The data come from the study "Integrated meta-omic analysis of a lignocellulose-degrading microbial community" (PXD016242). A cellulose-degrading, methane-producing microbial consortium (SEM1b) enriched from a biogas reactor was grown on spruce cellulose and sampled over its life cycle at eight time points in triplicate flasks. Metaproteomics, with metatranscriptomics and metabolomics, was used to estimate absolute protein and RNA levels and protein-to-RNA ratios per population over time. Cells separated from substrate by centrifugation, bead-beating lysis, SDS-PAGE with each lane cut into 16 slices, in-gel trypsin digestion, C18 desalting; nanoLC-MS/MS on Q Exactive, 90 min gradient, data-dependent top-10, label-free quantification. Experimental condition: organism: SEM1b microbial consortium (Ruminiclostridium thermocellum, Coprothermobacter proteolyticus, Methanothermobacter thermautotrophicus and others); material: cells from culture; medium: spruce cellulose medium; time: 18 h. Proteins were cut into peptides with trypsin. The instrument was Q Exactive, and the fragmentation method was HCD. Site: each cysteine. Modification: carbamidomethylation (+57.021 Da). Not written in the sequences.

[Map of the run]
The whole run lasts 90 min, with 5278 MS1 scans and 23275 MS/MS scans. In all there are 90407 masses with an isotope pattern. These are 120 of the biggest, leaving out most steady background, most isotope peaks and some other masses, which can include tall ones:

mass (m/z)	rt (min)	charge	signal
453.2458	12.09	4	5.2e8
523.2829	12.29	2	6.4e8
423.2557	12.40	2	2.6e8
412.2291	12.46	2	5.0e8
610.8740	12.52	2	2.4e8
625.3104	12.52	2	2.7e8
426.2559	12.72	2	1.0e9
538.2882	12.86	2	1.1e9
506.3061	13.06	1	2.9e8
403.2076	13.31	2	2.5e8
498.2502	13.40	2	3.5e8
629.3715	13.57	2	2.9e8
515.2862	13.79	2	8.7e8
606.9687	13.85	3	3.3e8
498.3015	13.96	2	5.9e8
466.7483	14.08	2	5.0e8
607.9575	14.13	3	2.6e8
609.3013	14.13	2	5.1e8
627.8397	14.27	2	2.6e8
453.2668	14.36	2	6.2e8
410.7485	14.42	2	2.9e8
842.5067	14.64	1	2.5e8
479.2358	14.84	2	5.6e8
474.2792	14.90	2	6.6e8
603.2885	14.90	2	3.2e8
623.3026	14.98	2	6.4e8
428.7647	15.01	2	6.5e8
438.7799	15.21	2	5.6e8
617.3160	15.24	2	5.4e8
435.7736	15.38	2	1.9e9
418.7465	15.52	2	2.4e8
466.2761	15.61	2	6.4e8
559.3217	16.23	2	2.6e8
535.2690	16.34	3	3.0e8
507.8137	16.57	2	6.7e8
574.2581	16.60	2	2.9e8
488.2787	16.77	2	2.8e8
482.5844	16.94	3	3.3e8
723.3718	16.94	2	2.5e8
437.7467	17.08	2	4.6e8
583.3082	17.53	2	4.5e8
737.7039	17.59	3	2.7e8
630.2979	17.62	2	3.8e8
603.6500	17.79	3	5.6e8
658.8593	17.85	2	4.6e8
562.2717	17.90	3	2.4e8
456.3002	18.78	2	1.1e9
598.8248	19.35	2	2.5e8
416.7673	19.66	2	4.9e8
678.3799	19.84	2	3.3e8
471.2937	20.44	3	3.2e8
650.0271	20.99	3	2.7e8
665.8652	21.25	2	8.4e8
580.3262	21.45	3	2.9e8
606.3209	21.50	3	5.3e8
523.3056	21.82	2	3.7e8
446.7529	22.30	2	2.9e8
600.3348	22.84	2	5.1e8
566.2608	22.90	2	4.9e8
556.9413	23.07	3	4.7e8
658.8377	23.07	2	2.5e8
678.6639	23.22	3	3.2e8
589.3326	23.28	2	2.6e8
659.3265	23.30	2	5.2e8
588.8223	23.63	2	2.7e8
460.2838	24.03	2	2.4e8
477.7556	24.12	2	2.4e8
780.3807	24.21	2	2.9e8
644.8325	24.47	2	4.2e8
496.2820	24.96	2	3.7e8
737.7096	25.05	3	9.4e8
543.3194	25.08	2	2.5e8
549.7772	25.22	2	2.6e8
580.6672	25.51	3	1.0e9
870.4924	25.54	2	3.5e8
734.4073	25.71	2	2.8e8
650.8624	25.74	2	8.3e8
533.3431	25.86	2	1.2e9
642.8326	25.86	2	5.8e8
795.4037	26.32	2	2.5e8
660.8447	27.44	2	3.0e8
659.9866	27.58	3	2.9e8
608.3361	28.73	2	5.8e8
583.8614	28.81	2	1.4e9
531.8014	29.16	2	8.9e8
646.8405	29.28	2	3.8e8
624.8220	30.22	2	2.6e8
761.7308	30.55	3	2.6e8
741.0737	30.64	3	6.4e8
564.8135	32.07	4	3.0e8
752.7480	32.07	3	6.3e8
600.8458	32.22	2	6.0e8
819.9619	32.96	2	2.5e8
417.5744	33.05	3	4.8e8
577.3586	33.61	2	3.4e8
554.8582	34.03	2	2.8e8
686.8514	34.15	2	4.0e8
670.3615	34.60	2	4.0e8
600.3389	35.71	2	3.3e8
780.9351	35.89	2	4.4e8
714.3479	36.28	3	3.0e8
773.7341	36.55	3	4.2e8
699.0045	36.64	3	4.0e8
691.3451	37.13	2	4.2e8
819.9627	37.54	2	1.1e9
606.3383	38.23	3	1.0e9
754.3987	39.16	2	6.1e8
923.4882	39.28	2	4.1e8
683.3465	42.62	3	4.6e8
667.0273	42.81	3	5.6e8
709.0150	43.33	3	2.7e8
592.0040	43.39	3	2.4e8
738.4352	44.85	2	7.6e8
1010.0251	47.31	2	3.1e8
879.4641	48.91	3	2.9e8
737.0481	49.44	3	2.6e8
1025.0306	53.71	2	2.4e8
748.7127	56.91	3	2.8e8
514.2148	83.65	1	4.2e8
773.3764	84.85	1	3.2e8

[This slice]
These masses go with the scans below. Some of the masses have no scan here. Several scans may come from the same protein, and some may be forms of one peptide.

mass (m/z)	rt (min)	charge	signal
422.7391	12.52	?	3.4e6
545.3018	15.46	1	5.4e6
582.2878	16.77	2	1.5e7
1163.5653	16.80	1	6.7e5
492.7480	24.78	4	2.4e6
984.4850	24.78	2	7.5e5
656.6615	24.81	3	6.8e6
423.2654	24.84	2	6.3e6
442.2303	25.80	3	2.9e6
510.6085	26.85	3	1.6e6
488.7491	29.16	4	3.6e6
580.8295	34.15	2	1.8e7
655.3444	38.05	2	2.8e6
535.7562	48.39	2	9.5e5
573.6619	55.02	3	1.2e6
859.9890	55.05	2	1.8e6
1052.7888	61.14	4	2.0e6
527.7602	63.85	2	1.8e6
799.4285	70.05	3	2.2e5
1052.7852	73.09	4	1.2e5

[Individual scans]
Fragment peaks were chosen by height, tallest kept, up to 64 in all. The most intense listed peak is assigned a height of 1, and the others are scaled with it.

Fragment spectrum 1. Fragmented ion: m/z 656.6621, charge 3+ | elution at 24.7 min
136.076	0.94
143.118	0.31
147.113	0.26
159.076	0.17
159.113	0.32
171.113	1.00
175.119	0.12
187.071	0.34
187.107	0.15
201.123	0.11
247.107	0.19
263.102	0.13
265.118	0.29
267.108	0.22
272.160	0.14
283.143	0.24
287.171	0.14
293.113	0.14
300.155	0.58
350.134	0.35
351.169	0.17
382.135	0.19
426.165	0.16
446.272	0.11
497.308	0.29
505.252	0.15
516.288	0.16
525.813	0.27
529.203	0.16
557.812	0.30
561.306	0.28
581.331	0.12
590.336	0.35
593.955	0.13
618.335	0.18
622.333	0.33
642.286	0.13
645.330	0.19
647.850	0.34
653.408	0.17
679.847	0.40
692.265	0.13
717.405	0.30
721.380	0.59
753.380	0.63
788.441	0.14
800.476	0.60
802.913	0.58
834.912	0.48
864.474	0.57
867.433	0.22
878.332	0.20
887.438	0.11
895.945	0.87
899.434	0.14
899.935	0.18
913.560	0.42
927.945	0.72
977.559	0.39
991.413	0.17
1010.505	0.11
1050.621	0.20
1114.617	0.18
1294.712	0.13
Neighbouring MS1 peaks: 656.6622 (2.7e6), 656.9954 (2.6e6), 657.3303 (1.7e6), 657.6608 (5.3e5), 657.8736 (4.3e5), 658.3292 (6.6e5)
Explained peaks: imm(Y) = 136.08 | a2 = 143.12 | y1 = 147.11 | b2 = 171.11 | a3 = 272.16 | y3-CH4SO = 287.17 | b3 = 300.16 | int(GEY) = 350.13 | y3 = 351.17 | y5-CH4SO = 497.31 | y5 = 561.31 | y11-CH4SO^2+ = 647.85 | y11^2+ = 679.85 | y12-CH4SO^2+ = 721.38 | y12^2+ = 753.38 | y13-CH4SO^2+ = 802.91 | y13^2+ = 834.91 | y14-CH4SO^2+ = 867.43 | y15-CH4SO^2+ = 895.95 | y14^2+ = 899.43 | y14^2+ M+1 = 899.94 | y15^2+ = 927.95
Putative IDs:
#1 LGEYFKKNIFEPLGM[Oxidation]K with a potassium ion in place of a proton (+37.956 Da) (unlocalised) (90%)

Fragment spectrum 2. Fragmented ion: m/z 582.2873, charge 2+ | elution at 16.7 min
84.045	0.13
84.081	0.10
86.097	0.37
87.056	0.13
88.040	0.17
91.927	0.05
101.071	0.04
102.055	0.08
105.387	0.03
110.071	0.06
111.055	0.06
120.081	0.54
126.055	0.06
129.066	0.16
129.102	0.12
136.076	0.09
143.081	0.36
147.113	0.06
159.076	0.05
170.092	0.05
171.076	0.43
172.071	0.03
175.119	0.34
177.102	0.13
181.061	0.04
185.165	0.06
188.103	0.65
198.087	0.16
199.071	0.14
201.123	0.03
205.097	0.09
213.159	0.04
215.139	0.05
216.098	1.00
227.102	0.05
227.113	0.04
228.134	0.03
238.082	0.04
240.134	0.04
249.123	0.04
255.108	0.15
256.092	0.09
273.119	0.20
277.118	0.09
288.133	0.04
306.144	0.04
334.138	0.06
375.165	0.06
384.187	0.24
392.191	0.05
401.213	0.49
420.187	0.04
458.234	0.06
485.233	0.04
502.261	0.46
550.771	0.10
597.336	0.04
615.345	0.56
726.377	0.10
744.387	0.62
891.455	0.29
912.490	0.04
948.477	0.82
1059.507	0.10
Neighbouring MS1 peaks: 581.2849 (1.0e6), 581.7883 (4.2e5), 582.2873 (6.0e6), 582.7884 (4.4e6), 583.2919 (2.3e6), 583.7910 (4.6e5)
Explained peaks: imm(E-H2O) = 84.05 | imm(L/I) = 86.10 | a1 = 87.06 | imm(E) = 102.06 | imm(F) = 120.08 | int(TG) = 159.08 | y1 = 175.12 | int(GF-CO) = 177.10 | a2 = 188.10 | b2-H2O = 198.09 | b2-NH3 = 199.07 | int(GF) = 205.10 | int(LT) = 215.14 | b2 = 216.10 | int(PE) = 227.10 | int(FE-CO) = 249.12 | b3-H2O = 255.11 | b3-NH3 = 256.09 | b3 = 273.12 | int(FE) = 277.12 | int(TGF-H2O) = 288.13 | int(TGF) = 306.14 | int(GFE) = 334.14 | y3-NH3 = 384.19 | a4 = 392.19 | y3 = 401.21 | b4 = 420.19 | y4-NH3 = 485.23 | y4 = 502.26 | y5-H2O = 597.34 | y5 = 615.35 | y6-H2O = 726.38 | y6 = 744.39 | y7 = 891.46 | y8 = 948.48
Putative IDs:
#1 NTGFELTPER (99%)

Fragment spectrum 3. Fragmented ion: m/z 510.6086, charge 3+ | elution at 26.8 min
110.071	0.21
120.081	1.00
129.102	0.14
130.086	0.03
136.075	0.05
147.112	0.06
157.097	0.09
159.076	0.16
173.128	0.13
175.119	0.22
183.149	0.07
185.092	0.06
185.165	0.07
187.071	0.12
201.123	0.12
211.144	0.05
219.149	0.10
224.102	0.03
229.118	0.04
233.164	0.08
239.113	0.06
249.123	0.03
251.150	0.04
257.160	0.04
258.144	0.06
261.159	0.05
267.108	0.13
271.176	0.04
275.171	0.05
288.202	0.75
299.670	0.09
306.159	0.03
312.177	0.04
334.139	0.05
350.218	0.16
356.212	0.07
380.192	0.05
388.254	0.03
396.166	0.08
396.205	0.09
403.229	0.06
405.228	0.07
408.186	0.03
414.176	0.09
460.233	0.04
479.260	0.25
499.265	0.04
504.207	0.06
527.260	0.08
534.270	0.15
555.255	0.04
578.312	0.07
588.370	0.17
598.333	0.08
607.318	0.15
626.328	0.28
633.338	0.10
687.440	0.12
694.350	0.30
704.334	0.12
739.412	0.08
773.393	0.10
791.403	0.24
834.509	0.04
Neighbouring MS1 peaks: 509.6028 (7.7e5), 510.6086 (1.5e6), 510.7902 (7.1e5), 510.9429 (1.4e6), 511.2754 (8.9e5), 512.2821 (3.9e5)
Explained peaks: imm(H) = 110.07 | imm(F) = 120.08 | int(PS-CO) = 157.10 | y1 = 175.12 | int(IP-CO) = 183.15 | int(PS) = 185.09 | a2 = 185.17 | int(DI-CO) = 201.12 | int(IP) = 211.14 | int(DI) = 229.12 | int(FI-CO) = 233.16 | int(HE-CO) = 239.11 | int(IH) = 251.15 | int(FI) = 261.16 | int(HE) = 267.11 | y2-NH3 = 271.18 | y2 = 288.20 | b3 = 350.22 | int(IHE) = 380.19 | int(HEF-H2O) = 396.17 | y7^2+ = 396.21 | y3 = 403.23 | int(HEF) = 414.18 | b4 = 479.26 | int(PSGFD) = 504.21 | int(IHEF) = 527.26 | a5 = 598.33 | y5 = 607.32 | b5 = 626.33 | y6 = 694.35 | b6 = 739.41 | y7-H2O = 773.39 | y7 = 791.40
Putative IDs:
#1 VIHEFIPSGFDIR (99%)

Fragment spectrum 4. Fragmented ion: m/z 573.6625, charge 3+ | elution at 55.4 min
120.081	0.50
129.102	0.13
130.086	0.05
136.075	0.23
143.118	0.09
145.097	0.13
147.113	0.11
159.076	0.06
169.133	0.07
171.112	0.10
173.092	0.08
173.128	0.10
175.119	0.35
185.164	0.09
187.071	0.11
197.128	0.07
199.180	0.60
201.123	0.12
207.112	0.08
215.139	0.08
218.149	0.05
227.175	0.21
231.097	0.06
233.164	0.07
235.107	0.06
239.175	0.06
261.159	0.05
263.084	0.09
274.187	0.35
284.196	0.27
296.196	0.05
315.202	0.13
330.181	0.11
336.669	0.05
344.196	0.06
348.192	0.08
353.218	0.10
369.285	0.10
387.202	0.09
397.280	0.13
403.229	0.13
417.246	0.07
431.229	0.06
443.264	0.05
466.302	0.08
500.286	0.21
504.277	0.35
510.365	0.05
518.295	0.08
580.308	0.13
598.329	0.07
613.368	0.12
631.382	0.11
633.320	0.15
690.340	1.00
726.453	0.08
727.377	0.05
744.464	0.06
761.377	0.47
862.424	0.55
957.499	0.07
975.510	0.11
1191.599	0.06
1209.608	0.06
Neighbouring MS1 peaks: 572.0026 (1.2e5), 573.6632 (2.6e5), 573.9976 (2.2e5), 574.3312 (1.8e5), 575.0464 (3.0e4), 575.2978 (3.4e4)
Explained peaks: imm(F) = 120.08 | int(LG-CO) = 143.12 | int(TA-CO) = 145.10 | int(GE-CO) = 159.08 | int(LG) = 171.11 | int(TA) = 173.09 | int(IS-CO) = 173.13 | y1 = 175.12 | int(GE) = 187.07 | int(LT-H2O) = 197.13 | a2 = 199.18 | int(IS) = 201.12 | int(SF-CO) = 207.11 | int(LT) = 215.14 | b2 = 227.18 | int(ET) = 231.10 | int(FL-CO) = 233.16 | int(SF) = 235.11 | int(FL) = 261.16 | y2 = 274.19 | b3 = 284.20 | int(ISF-H2O) = 330.18 | y6-H2O^2+ = 336.67 | int(ISF) = 348.19 | a4 = 369.29 | b4 = 397.28 | y3 = 403.23 | y4 = 504.28 | b5 = 510.37 | y5 = 633.32 | y6 = 690.34 | b7-H2O = 726.45 | b7 = 744.46 | y7 = 761.38 | y8 = 862.42 | y9-H2O = 957.50 | y9 = 975.51 | y11-H2O = 1191.60 | y11 = 1209.61
Putative IDs:
#1 LLGLISFLTAGETEVR (99%)

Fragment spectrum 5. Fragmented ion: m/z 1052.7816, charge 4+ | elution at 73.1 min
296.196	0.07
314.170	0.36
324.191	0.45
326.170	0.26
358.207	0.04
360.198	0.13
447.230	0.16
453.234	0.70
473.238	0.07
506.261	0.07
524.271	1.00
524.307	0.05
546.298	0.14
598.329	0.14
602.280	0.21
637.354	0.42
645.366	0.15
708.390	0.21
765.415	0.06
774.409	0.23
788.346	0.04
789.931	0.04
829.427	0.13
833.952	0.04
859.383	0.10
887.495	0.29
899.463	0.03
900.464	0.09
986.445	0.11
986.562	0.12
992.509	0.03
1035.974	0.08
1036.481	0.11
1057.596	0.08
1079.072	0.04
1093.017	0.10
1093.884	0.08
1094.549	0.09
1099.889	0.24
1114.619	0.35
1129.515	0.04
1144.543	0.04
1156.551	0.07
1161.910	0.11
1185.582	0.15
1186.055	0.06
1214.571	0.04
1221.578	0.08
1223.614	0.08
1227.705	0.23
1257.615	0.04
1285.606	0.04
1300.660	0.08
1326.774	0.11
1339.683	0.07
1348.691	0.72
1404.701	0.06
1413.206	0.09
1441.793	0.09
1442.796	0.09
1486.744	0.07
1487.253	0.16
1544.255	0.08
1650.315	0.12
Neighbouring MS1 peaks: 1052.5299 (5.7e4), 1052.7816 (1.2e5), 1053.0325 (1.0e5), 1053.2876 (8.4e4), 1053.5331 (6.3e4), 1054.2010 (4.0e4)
Explained peaks: b3-NH3 = 324.19 | int(PLD) = 326.17 | y3 = 360.20 | y4 = 447.23 | int(PLDF) = 473.24 | y5 = 546.30 | int(PLDFE) = 602.28 | y6 = 645.37 | b8-NH3 = 765.42 | y7 = 774.41 | y15^2+ = 789.93 | y8 = 887.50 | y25^3+ = 899.46 | y9 = 986.56 | y10 = 1057.60 | y20^2+ = 1079.07 | y30^3+ = 1099.89 | y11 = 1114.62 | y12 = 1227.71 | y13 = 1326.77 | y25-H2O^2+ = 1339.68 | y25^2+ = 1348.69 | y26-NH3^2+ = 1404.70 | y26^2+ = 1413.21 | y14 = 1441.79 | y14 M+1 = 1442.80 | y27^2+ = 1486.74 | y27^2+ M+1 = 1487.25 | y28^2+ = 1544.26
Putative IDs:
#1 QVIAALAN[Deamidated]EPLDFEPGTHFQYSLSHDVLGAVIEVVSGQR (50%)
#2 Q[Deamidated]VIAALANEPLDFEPGTHFQYSLSHDVLGAVIEVVSGQR (35%)

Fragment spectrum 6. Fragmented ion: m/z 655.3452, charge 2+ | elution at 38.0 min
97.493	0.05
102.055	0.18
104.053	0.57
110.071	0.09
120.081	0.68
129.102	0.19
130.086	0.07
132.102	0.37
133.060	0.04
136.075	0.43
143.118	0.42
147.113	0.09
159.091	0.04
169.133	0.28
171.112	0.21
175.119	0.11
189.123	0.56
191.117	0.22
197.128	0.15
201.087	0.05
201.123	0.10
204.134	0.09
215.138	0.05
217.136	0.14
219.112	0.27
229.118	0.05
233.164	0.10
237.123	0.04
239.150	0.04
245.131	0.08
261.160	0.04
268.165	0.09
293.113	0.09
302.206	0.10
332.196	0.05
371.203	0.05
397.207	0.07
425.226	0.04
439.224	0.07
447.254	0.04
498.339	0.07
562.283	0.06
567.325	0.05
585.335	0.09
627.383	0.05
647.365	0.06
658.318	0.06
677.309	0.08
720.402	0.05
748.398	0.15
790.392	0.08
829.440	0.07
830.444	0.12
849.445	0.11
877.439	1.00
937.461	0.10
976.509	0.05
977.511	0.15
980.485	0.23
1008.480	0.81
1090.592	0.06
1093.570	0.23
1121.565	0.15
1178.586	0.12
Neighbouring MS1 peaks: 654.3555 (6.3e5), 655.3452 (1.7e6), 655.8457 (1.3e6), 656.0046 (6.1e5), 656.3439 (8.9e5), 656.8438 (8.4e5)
Explained peaks: imm(E) = 102.06 | imm(M) = 104.05 | y1 = 132.10 | imm(Y) = 136.08 | y2-H2O = 171.11 | y2 = 189.12 | int(LT-H2O) = 197.13 | int(DL-CO) = 201.12 | int(LT) = 215.14 | int(ML-CO) = 217.14 | int(DL) = 229.12 | b2-NH3 = 239.15 | int(ML) = 245.13 | int(YE) = 293.11 | y3 = 302.21 | b3 = 371.20 | b7^2+ = 439.22 | b5-H2O = 567.33 | b5 = 585.34 | a6 = 720.40 | b6 = 748.40 | a7 = 849.45 | b7 = 877.44 | a8 = 980.49 | b8 = 1008.48 | a9 = 1093.57 | b9 = 1121.57 | b10 = 1178.59
Putative IDs:
#1 VRDLTYEMLGL (99%)

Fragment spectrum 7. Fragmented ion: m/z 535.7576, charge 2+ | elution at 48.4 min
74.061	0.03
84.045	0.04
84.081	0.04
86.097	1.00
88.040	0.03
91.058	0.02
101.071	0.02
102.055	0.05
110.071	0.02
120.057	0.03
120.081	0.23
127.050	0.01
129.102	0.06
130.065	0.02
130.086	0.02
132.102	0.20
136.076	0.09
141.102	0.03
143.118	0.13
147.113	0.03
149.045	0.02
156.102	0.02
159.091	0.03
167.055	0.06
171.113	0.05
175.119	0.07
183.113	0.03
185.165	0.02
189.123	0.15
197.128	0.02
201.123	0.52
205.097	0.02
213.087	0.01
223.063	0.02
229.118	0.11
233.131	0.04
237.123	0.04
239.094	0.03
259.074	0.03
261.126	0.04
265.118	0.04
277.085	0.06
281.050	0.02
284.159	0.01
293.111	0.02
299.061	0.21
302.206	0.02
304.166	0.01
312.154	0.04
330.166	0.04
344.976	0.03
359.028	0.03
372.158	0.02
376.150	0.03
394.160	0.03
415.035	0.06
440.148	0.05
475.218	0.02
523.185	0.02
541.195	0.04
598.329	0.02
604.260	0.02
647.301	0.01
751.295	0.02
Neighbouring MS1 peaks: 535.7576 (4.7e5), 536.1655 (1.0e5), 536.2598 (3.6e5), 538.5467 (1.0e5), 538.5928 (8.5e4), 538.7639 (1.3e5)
Against scan 6, the neutral mass is about 239.18 Da lighter. Recurring here: scan 6's y1, y2 and y3.
Explained peaks: imm(T) = 74.06 | imm(E-H2O) = 84.05 | imm(L/I) = 86.10 | a1 = 88.04 | imm(E) = 102.06 | y1 = 132.10 | imm(Y) = 136.08 | y2-H2O = 171.11 | y2 = 189.12 | a2 = 201.12 | b2 = 229.12 | int(M[Oxidation]L-CO) = 233.13 | int(TY-CO) = 237.12 | int(EM[Oxidation]-H2O) = 259.07 | int(M[Oxidation]L) = 261.13 | int(TY) = 265.12 | int(EM[Oxidation]) = 277.09 | int(YE) = 293.11 | y3 = 302.21 | b3-H2O = 312.15 | b3 = 330.17 | int(TYE-H2O) = 376.15 | int(TYE) = 394.16 | int(YEM[Oxidation]) = 440.15 | b4-H2O = 475.22 | int(TYEM[Oxidation]) = 541.20 | b5-H2O = 604.26 | b6-H2O = 751.30
Putative IDs:
#1 DLTYEM[Oxidation]LGL (99%)

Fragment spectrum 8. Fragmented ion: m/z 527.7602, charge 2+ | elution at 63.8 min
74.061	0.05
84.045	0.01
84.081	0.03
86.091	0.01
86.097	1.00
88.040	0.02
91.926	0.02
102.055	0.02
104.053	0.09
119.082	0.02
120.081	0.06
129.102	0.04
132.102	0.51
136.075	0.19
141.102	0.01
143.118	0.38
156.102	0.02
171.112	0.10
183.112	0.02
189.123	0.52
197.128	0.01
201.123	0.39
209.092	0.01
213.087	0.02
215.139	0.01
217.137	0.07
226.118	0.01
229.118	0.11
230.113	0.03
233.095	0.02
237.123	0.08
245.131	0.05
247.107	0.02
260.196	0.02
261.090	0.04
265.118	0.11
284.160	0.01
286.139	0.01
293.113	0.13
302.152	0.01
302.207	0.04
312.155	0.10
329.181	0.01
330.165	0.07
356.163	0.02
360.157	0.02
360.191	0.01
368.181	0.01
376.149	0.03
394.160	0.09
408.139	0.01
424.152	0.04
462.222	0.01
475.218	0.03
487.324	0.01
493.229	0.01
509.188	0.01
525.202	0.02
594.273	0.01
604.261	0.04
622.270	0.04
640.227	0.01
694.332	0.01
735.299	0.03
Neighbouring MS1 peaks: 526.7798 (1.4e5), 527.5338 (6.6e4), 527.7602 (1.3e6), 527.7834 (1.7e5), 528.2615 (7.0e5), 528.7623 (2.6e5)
Against scan 7, the neutral mass is about 15.99 Da lighter. The peaks in common include scan 7's b2, b3, y1, y2 and y3.
Explained peaks: imm(T) = 74.06 | imm(E-H2O) = 84.05 | imm(L/I) = 86.10 | a1 = 88.04 | imm(E) = 102.06 | imm(M) = 104.05 | y1 = 132.10 | imm(Y) = 136.08 | y2-H2O = 171.11 | y2 = 189.12 | int(LT-H2O) = 197.13 | a2 = 201.12 | int(LT) = 215.14 | int(ML-CO) = 217.14 | b2 = 229.12 | int(EM-CO) = 233.10 | int(TY-CO) = 237.12 | int(ML) = 245.13 | int(TY-H2O) = 247.11 | int(EM) = 261.09 | int(TY) = 265.12 | int(YE) = 293.11 | int(MLG) = 302.15 | y3 = 302.21 | b3-H2O = 312.16 | b3 = 330.17 | int(TYE-H2O) = 376.15 | int(TYE) = 394.16 | int(YEM) = 424.15 | b4-H2O = 475.22 | b4 = 493.23 | int(TYEM) = 525.20 | a5 = 594.27 | b5-H2O = 604.26 | b5 = 622.27 | b6-H2O = 735.30
Putative IDs:
#1 DLTYEMLGL (99%)

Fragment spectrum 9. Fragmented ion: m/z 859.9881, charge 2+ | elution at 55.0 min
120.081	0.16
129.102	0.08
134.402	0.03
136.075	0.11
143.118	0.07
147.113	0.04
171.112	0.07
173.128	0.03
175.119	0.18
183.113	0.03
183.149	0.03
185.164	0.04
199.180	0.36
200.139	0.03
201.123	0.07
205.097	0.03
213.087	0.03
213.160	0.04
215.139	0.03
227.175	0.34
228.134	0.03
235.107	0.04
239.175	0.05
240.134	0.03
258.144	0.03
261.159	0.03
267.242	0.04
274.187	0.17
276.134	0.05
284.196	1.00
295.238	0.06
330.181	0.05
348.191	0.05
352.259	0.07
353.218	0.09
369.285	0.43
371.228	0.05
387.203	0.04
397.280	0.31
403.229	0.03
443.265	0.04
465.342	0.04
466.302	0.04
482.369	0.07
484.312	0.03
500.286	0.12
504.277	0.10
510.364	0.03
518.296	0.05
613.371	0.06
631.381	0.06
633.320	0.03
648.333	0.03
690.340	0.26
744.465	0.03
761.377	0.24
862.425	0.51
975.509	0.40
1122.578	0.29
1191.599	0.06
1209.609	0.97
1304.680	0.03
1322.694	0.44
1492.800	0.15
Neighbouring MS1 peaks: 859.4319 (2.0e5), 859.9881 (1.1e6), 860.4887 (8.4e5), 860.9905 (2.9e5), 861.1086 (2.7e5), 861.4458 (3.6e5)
The same neutral mass as scan 4, at another charge and at about the same time. Shared peaks include that scan's y3, y4, y5, y6, y7, y8, y9 and y11.
Explained peaks: imm(F) = 120.08 | int(LG-CO) = 143.12 | int(LG) = 171.11 | int(IS-CO) = 173.13 | y1 = 175.12 | int(IS-H2O) = 183.11 | a2 = 199.18 | int(IS) = 201.12 | int(LT) = 215.14 | b2 = 227.18 | int(SF) = 235.11 | int(FL) = 261.16 | y2 = 274.19 | b3 = 284.20 | int(ISF-H2O) = 330.18 | int(ISF) = 348.19 | a4 = 369.29 | int(GLIS) = 371.23 | b4 = 397.28 | y3 = 403.23 | a5 = 482.37 | y4 = 504.28 | b5 = 510.36 | y5 = 633.32 | y6 = 690.34 | b7 = 744.47 | y7 = 761.38 | y8 = 862.43 | y9 = 975.51 | y10 = 1122.58 | y11-H2O = 1191.60 | y11 = 1209.61 | y12-H2O = 1304.68 | y12 = 1322.69 | y14 = 1492.80
Putative IDs:
#1 LLGLISFLTAGETEVR (99%)

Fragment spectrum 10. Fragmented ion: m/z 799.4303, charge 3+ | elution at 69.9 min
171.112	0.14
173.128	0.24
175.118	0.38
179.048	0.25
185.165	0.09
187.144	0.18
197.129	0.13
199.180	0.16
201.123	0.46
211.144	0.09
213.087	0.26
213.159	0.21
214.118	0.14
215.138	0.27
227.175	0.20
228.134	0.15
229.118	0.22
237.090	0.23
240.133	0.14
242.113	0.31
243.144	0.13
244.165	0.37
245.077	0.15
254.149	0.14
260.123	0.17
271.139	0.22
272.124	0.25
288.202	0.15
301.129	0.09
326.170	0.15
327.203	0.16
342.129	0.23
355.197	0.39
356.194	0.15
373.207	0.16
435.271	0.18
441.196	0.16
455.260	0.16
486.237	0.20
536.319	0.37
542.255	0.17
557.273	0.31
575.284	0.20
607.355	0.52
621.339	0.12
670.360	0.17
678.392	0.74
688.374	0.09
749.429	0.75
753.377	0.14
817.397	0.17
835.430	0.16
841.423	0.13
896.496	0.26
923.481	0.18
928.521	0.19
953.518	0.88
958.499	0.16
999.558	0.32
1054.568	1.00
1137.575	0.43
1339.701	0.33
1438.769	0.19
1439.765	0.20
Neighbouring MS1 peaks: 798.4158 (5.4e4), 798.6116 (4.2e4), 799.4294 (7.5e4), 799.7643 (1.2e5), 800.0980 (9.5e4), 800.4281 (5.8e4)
Explained peaks: int(LG) = 171.11 | y1 = 175.12 | int(TL-CO) = 187.14 | int(TL-H2O) = 197.13 | int(DI-CO) = 201.12 | int(GGV) = 214.12 | int(TL) = 215.14 | int(LGG) = 228.13 | int(DI) = 229.12 | b3-H2O = 242.11 | b3 = 260.12 | int(GGGV) = 271.14 | int(VGD) = 272.12 | y2 = 288.20 | b4-H2O = 355.20 | b4 = 373.21 | y3 = 435.27 | b5-H2O = 486.24 | y4 = 536.32 | b6-H2O = 557.27 | b6 = 575.28 | y5 = 607.36 | y6 = 678.39 | b7 = 688.37 | y7 = 749.43 | b10-H2O = 841.42 | y8 = 896.50 | y9 = 953.52 | b11 = 958.50 | y10 = 1054.57 | y13 = 1339.70 | y14 = 1438.77 | y14 M+1 = 1439.77
Putative IDs:
#1 SATLMALGGGVVGDITGFAAATFLR (99%)

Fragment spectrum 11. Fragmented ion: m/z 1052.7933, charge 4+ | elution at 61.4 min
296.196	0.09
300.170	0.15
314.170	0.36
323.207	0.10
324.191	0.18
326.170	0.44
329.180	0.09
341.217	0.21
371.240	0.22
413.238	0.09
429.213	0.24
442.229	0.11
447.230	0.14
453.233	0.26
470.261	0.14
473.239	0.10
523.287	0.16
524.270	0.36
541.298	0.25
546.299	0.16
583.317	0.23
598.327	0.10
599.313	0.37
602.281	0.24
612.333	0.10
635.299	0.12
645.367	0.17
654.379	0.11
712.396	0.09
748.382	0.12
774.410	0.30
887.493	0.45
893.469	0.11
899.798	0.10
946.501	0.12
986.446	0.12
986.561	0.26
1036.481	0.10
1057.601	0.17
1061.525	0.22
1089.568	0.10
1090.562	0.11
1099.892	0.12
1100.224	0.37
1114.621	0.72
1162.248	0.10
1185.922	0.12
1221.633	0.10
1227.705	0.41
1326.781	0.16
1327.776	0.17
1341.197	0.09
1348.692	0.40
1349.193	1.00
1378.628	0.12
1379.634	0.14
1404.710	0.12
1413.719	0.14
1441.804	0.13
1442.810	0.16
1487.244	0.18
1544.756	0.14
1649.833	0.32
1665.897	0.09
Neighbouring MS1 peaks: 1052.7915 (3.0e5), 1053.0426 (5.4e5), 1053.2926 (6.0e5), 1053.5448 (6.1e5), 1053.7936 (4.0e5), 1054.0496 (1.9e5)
Explained peaks: b3-H2O = 323.21 | b3-NH3 = 324.19 | int(PLD) = 326.17 | b3 = 341.22 | int(AVIE) = 413.24 | y4-H2O = 429.21 | y4 = 447.23 | int(PLDF) = 473.24 | y5 = 546.30 | int(PLDFE) = 602.28 | y6 = 645.37 | y14-H2O^2+ = 712.40 | y7 = 774.41 | y8 = 887.49 | b9-NH3 = 893.47 | y25^3+ = 899.80 | y9 = 986.56 | y10 = 1057.60 | y30^3+ = 1100.22 | y11 = 1114.62 | y22^2+ = 1221.63 | y12 = 1227.71 | y13 = 1326.78 | y13 M+1 = 1327.78 | y25^2+ = 1349.19 | y26-H2O^2+ = 1404.71 | y26^2+ = 1413.72 | y14 = 1441.80 | y14 M+1 = 1442.81 | y27^2+ = 1487.24 | y28^2+ = 1544.76 | y30^2+ = 1649.83 | y16 = 1665.90
Putative IDs:
#1 QVIAALANEPLDFEPGTHFQ[Deamidated]YSLSHDVLGAVIEVVSGQR (65%)
#2 QVIAALANEPLDFEPGTHFQYSLSHDVLGAVIEVVSGQR at M+1 (20%)
Either deamidation, or the instrument picked a heavier isotope.

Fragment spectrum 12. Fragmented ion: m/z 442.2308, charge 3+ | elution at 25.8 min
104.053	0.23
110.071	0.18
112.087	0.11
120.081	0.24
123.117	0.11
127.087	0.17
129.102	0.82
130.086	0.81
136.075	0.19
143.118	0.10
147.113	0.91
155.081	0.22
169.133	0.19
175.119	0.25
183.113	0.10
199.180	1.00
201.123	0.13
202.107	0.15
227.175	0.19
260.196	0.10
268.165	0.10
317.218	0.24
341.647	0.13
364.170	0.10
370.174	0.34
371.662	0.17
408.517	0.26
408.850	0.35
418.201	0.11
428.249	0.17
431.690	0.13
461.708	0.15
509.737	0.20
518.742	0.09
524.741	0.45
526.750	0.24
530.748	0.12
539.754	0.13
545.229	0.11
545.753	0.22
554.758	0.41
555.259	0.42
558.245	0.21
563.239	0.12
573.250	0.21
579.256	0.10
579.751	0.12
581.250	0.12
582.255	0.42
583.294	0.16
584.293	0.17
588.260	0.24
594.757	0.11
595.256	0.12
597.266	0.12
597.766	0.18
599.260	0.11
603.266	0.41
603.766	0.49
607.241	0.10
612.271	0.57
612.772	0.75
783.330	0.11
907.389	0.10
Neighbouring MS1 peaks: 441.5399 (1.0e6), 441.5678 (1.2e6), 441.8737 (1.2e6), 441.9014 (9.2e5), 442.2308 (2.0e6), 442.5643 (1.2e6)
Explained peaks: no ion series assigned
Putative IDs: no peptide assigned

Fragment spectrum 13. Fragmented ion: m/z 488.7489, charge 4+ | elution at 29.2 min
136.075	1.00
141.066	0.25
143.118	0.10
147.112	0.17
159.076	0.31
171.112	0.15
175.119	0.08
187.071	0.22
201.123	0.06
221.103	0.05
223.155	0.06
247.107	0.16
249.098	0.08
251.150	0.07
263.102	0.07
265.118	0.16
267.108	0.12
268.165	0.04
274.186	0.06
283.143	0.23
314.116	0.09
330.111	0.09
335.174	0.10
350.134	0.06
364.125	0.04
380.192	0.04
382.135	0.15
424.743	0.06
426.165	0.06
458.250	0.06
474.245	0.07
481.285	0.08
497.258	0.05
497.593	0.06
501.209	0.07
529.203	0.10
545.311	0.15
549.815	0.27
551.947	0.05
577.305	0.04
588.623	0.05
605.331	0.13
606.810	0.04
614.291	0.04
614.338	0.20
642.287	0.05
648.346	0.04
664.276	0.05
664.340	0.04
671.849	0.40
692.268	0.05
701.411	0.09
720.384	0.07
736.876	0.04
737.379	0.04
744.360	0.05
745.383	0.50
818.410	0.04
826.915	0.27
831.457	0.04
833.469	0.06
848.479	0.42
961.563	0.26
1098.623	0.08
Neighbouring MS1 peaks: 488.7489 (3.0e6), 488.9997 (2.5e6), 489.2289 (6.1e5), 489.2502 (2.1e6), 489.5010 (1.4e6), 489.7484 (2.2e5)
Explained peaks: imm(Y) = 136.08 | a2 = 143.12 | y1 = 147.11 | int(GE-CO) = 159.08 | b2 = 171.11 | int(GE) = 187.07 | int(PLG) = 268.17 | y3 = 335.17 | int(GEY) = 350.13 | y12^3+ = 497.26 | y12^3+ M+1 = 497.59 | y5 = 545.31 | y11^2+ = 671.85 | y12-NH3^2+ = 736.88 | y12-NH3^2+ M+1 = 737.38 | y12^2+ = 745.38 | y13^2+ = 826.92
Putative IDs:
#1 LGEYFKKNIFEPLGMK + a potassium ion in place of a proton (+37.956 Da) (site open) (40%)

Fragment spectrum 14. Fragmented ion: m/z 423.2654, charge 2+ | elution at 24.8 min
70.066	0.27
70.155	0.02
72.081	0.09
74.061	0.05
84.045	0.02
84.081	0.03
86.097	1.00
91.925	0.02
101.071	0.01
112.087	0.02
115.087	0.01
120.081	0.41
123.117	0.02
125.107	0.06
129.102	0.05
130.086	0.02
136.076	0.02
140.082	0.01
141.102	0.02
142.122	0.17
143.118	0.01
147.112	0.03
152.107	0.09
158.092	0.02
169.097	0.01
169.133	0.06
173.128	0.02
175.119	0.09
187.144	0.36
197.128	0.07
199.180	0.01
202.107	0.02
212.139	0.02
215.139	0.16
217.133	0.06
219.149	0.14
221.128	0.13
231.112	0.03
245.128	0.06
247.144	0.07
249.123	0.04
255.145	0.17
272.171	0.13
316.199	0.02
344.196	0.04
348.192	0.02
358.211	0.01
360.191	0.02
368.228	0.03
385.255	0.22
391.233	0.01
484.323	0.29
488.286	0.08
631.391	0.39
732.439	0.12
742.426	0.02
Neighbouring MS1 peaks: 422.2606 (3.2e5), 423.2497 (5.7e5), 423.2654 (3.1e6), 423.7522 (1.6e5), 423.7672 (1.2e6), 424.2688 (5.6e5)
Explained peaks: imm(P) = 70.07 | imm(V) = 72.08 | imm(T) = 74.06 | imm(L/I) = 86.10 | imm(R-NH3) = 112.09 | imm(F) = 120.08 | y1-NH3 = 158.09 | y1 = 175.12 | a2 = 187.14 | b2-H2O = 197.13 | b2 = 215.14 | int(FV-CO) = 219.15 | int(TF-CO) = 221.13 | int(TF-H2O) = 231.11 | int(FV) = 247.14 | int(TF) = 249.12 | y2-NH3 = 255.15 | y2 = 272.17 | y5^2+ = 316.20 | b3-H2O = 344.20 | int(TFV) = 348.19 | y6-NH3^2+ = 358.21 | y3-NH3 = 368.23 | y3 = 385.26 | y4 = 484.32 | y5 = 631.39 | y6 = 732.44
Putative IDs:
#1 LTFVLPR (99%)

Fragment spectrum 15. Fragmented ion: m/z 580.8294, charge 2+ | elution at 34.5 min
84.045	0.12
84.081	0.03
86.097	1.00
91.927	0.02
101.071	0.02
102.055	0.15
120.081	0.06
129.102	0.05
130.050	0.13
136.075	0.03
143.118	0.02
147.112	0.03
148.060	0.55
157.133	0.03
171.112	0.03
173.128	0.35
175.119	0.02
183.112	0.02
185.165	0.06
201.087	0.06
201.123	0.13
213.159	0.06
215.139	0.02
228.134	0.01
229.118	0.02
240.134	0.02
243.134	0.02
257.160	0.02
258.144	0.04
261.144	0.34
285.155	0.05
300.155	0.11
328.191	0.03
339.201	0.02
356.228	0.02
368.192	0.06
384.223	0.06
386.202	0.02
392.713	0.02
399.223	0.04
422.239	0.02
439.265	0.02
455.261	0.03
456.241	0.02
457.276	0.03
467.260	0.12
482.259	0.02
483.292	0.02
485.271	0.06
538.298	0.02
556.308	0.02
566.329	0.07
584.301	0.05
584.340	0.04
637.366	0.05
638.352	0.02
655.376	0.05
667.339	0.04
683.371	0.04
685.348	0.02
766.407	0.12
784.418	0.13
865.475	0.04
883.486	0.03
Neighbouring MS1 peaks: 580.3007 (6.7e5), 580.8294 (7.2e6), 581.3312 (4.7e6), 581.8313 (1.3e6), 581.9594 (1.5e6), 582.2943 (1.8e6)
Explained peaks: no ion series assigned
Putative IDs: unassigned

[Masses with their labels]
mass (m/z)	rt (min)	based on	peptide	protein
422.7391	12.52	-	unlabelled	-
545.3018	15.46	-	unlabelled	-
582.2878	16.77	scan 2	NTGFELTPER	Beta-lactamase (L7VT47)
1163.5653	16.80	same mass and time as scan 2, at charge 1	NTGFELTPER	Beta-lactamase (L7VT47)
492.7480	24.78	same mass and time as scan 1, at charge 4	LGEYFKKNIFEPLGM[Oxidation]K and a potassium ion in place of a proton (+37.956 Da), position not fixed by the fragments	Beta-lactamase (L7VT47)
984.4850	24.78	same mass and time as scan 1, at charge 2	LGEYFKKNIFEPLGM[Oxidation]K plus a potassium ion in place of a proton (+37.956 Da), site not determined	Beta-lactamase (L7VT47)
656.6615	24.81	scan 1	LGEYFKKNIFEPLGM[Oxidation]K and a potassium ion in place of a proton (+37.956 Da), position not fixed by the fragments	Beta-lactamase (L7VT47)
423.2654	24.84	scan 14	LTFVLPR	aroB
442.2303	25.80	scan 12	unlabelled	-
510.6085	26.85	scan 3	VIHEFIPSGFDIR	3'-phosphate/5'-hydroxy nucleic acid ligase (A3DC10)
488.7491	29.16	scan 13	LGEYFKKNIFEPLGMK and a potassium ion in place of a proton (+37.956 Da), position not fixed by the fragments (only a guess)	Beta-lactamase (L7VT47), if the peptide is right
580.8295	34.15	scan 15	unlabelled	-
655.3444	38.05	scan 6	VRDLTYEMLGL	Beta-lactamase (L7VT47)
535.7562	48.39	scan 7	DLTYEM[Oxidation]LGL	Beta-lactamase (L7VT47)
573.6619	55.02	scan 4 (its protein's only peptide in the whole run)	LLGLISFLTAGETEVR	engD (rests on one peptide)
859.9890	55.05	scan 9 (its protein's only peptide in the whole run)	LLGLISFLTAGETEVR	engD (rests on one peptide)
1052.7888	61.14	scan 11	QVIAALANEPLDFEPGTHFQ[Deamidated]YSLSHDVLGAVIEVVSGQR (uncertain)	Beta-lactamase (L7VT47)
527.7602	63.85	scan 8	DLTYEMLGL	Beta-lactamase (L7VT47)
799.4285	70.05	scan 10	SATLMALGGGVVGDITGFAAATFLR	aroB
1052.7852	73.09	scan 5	QVIAALAN[Deamidated]EPLDFEPGTHFQYSLSHDVLGAVIEVVSGQR (uncertain)	Beta-lactamase (L7VT47)

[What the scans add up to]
- Scans 1, 2, 5, 6, 7, 8 and 11: 5 peptides of Beta-lactamase (Cst_c17230, L7VT47, Thermoclostridium stercorarium). These scans cover residues 144-208 and 367-377 of its 377 residues. Scan 13 may belong here too.
- Scans 10 and 14: 2 peptides of 3-dehydroquinate synthase (aroB, A3DDJ2, Acetivibrio thermocellus). These scans cover residues 96-120 and 328-334 of its 360 residues.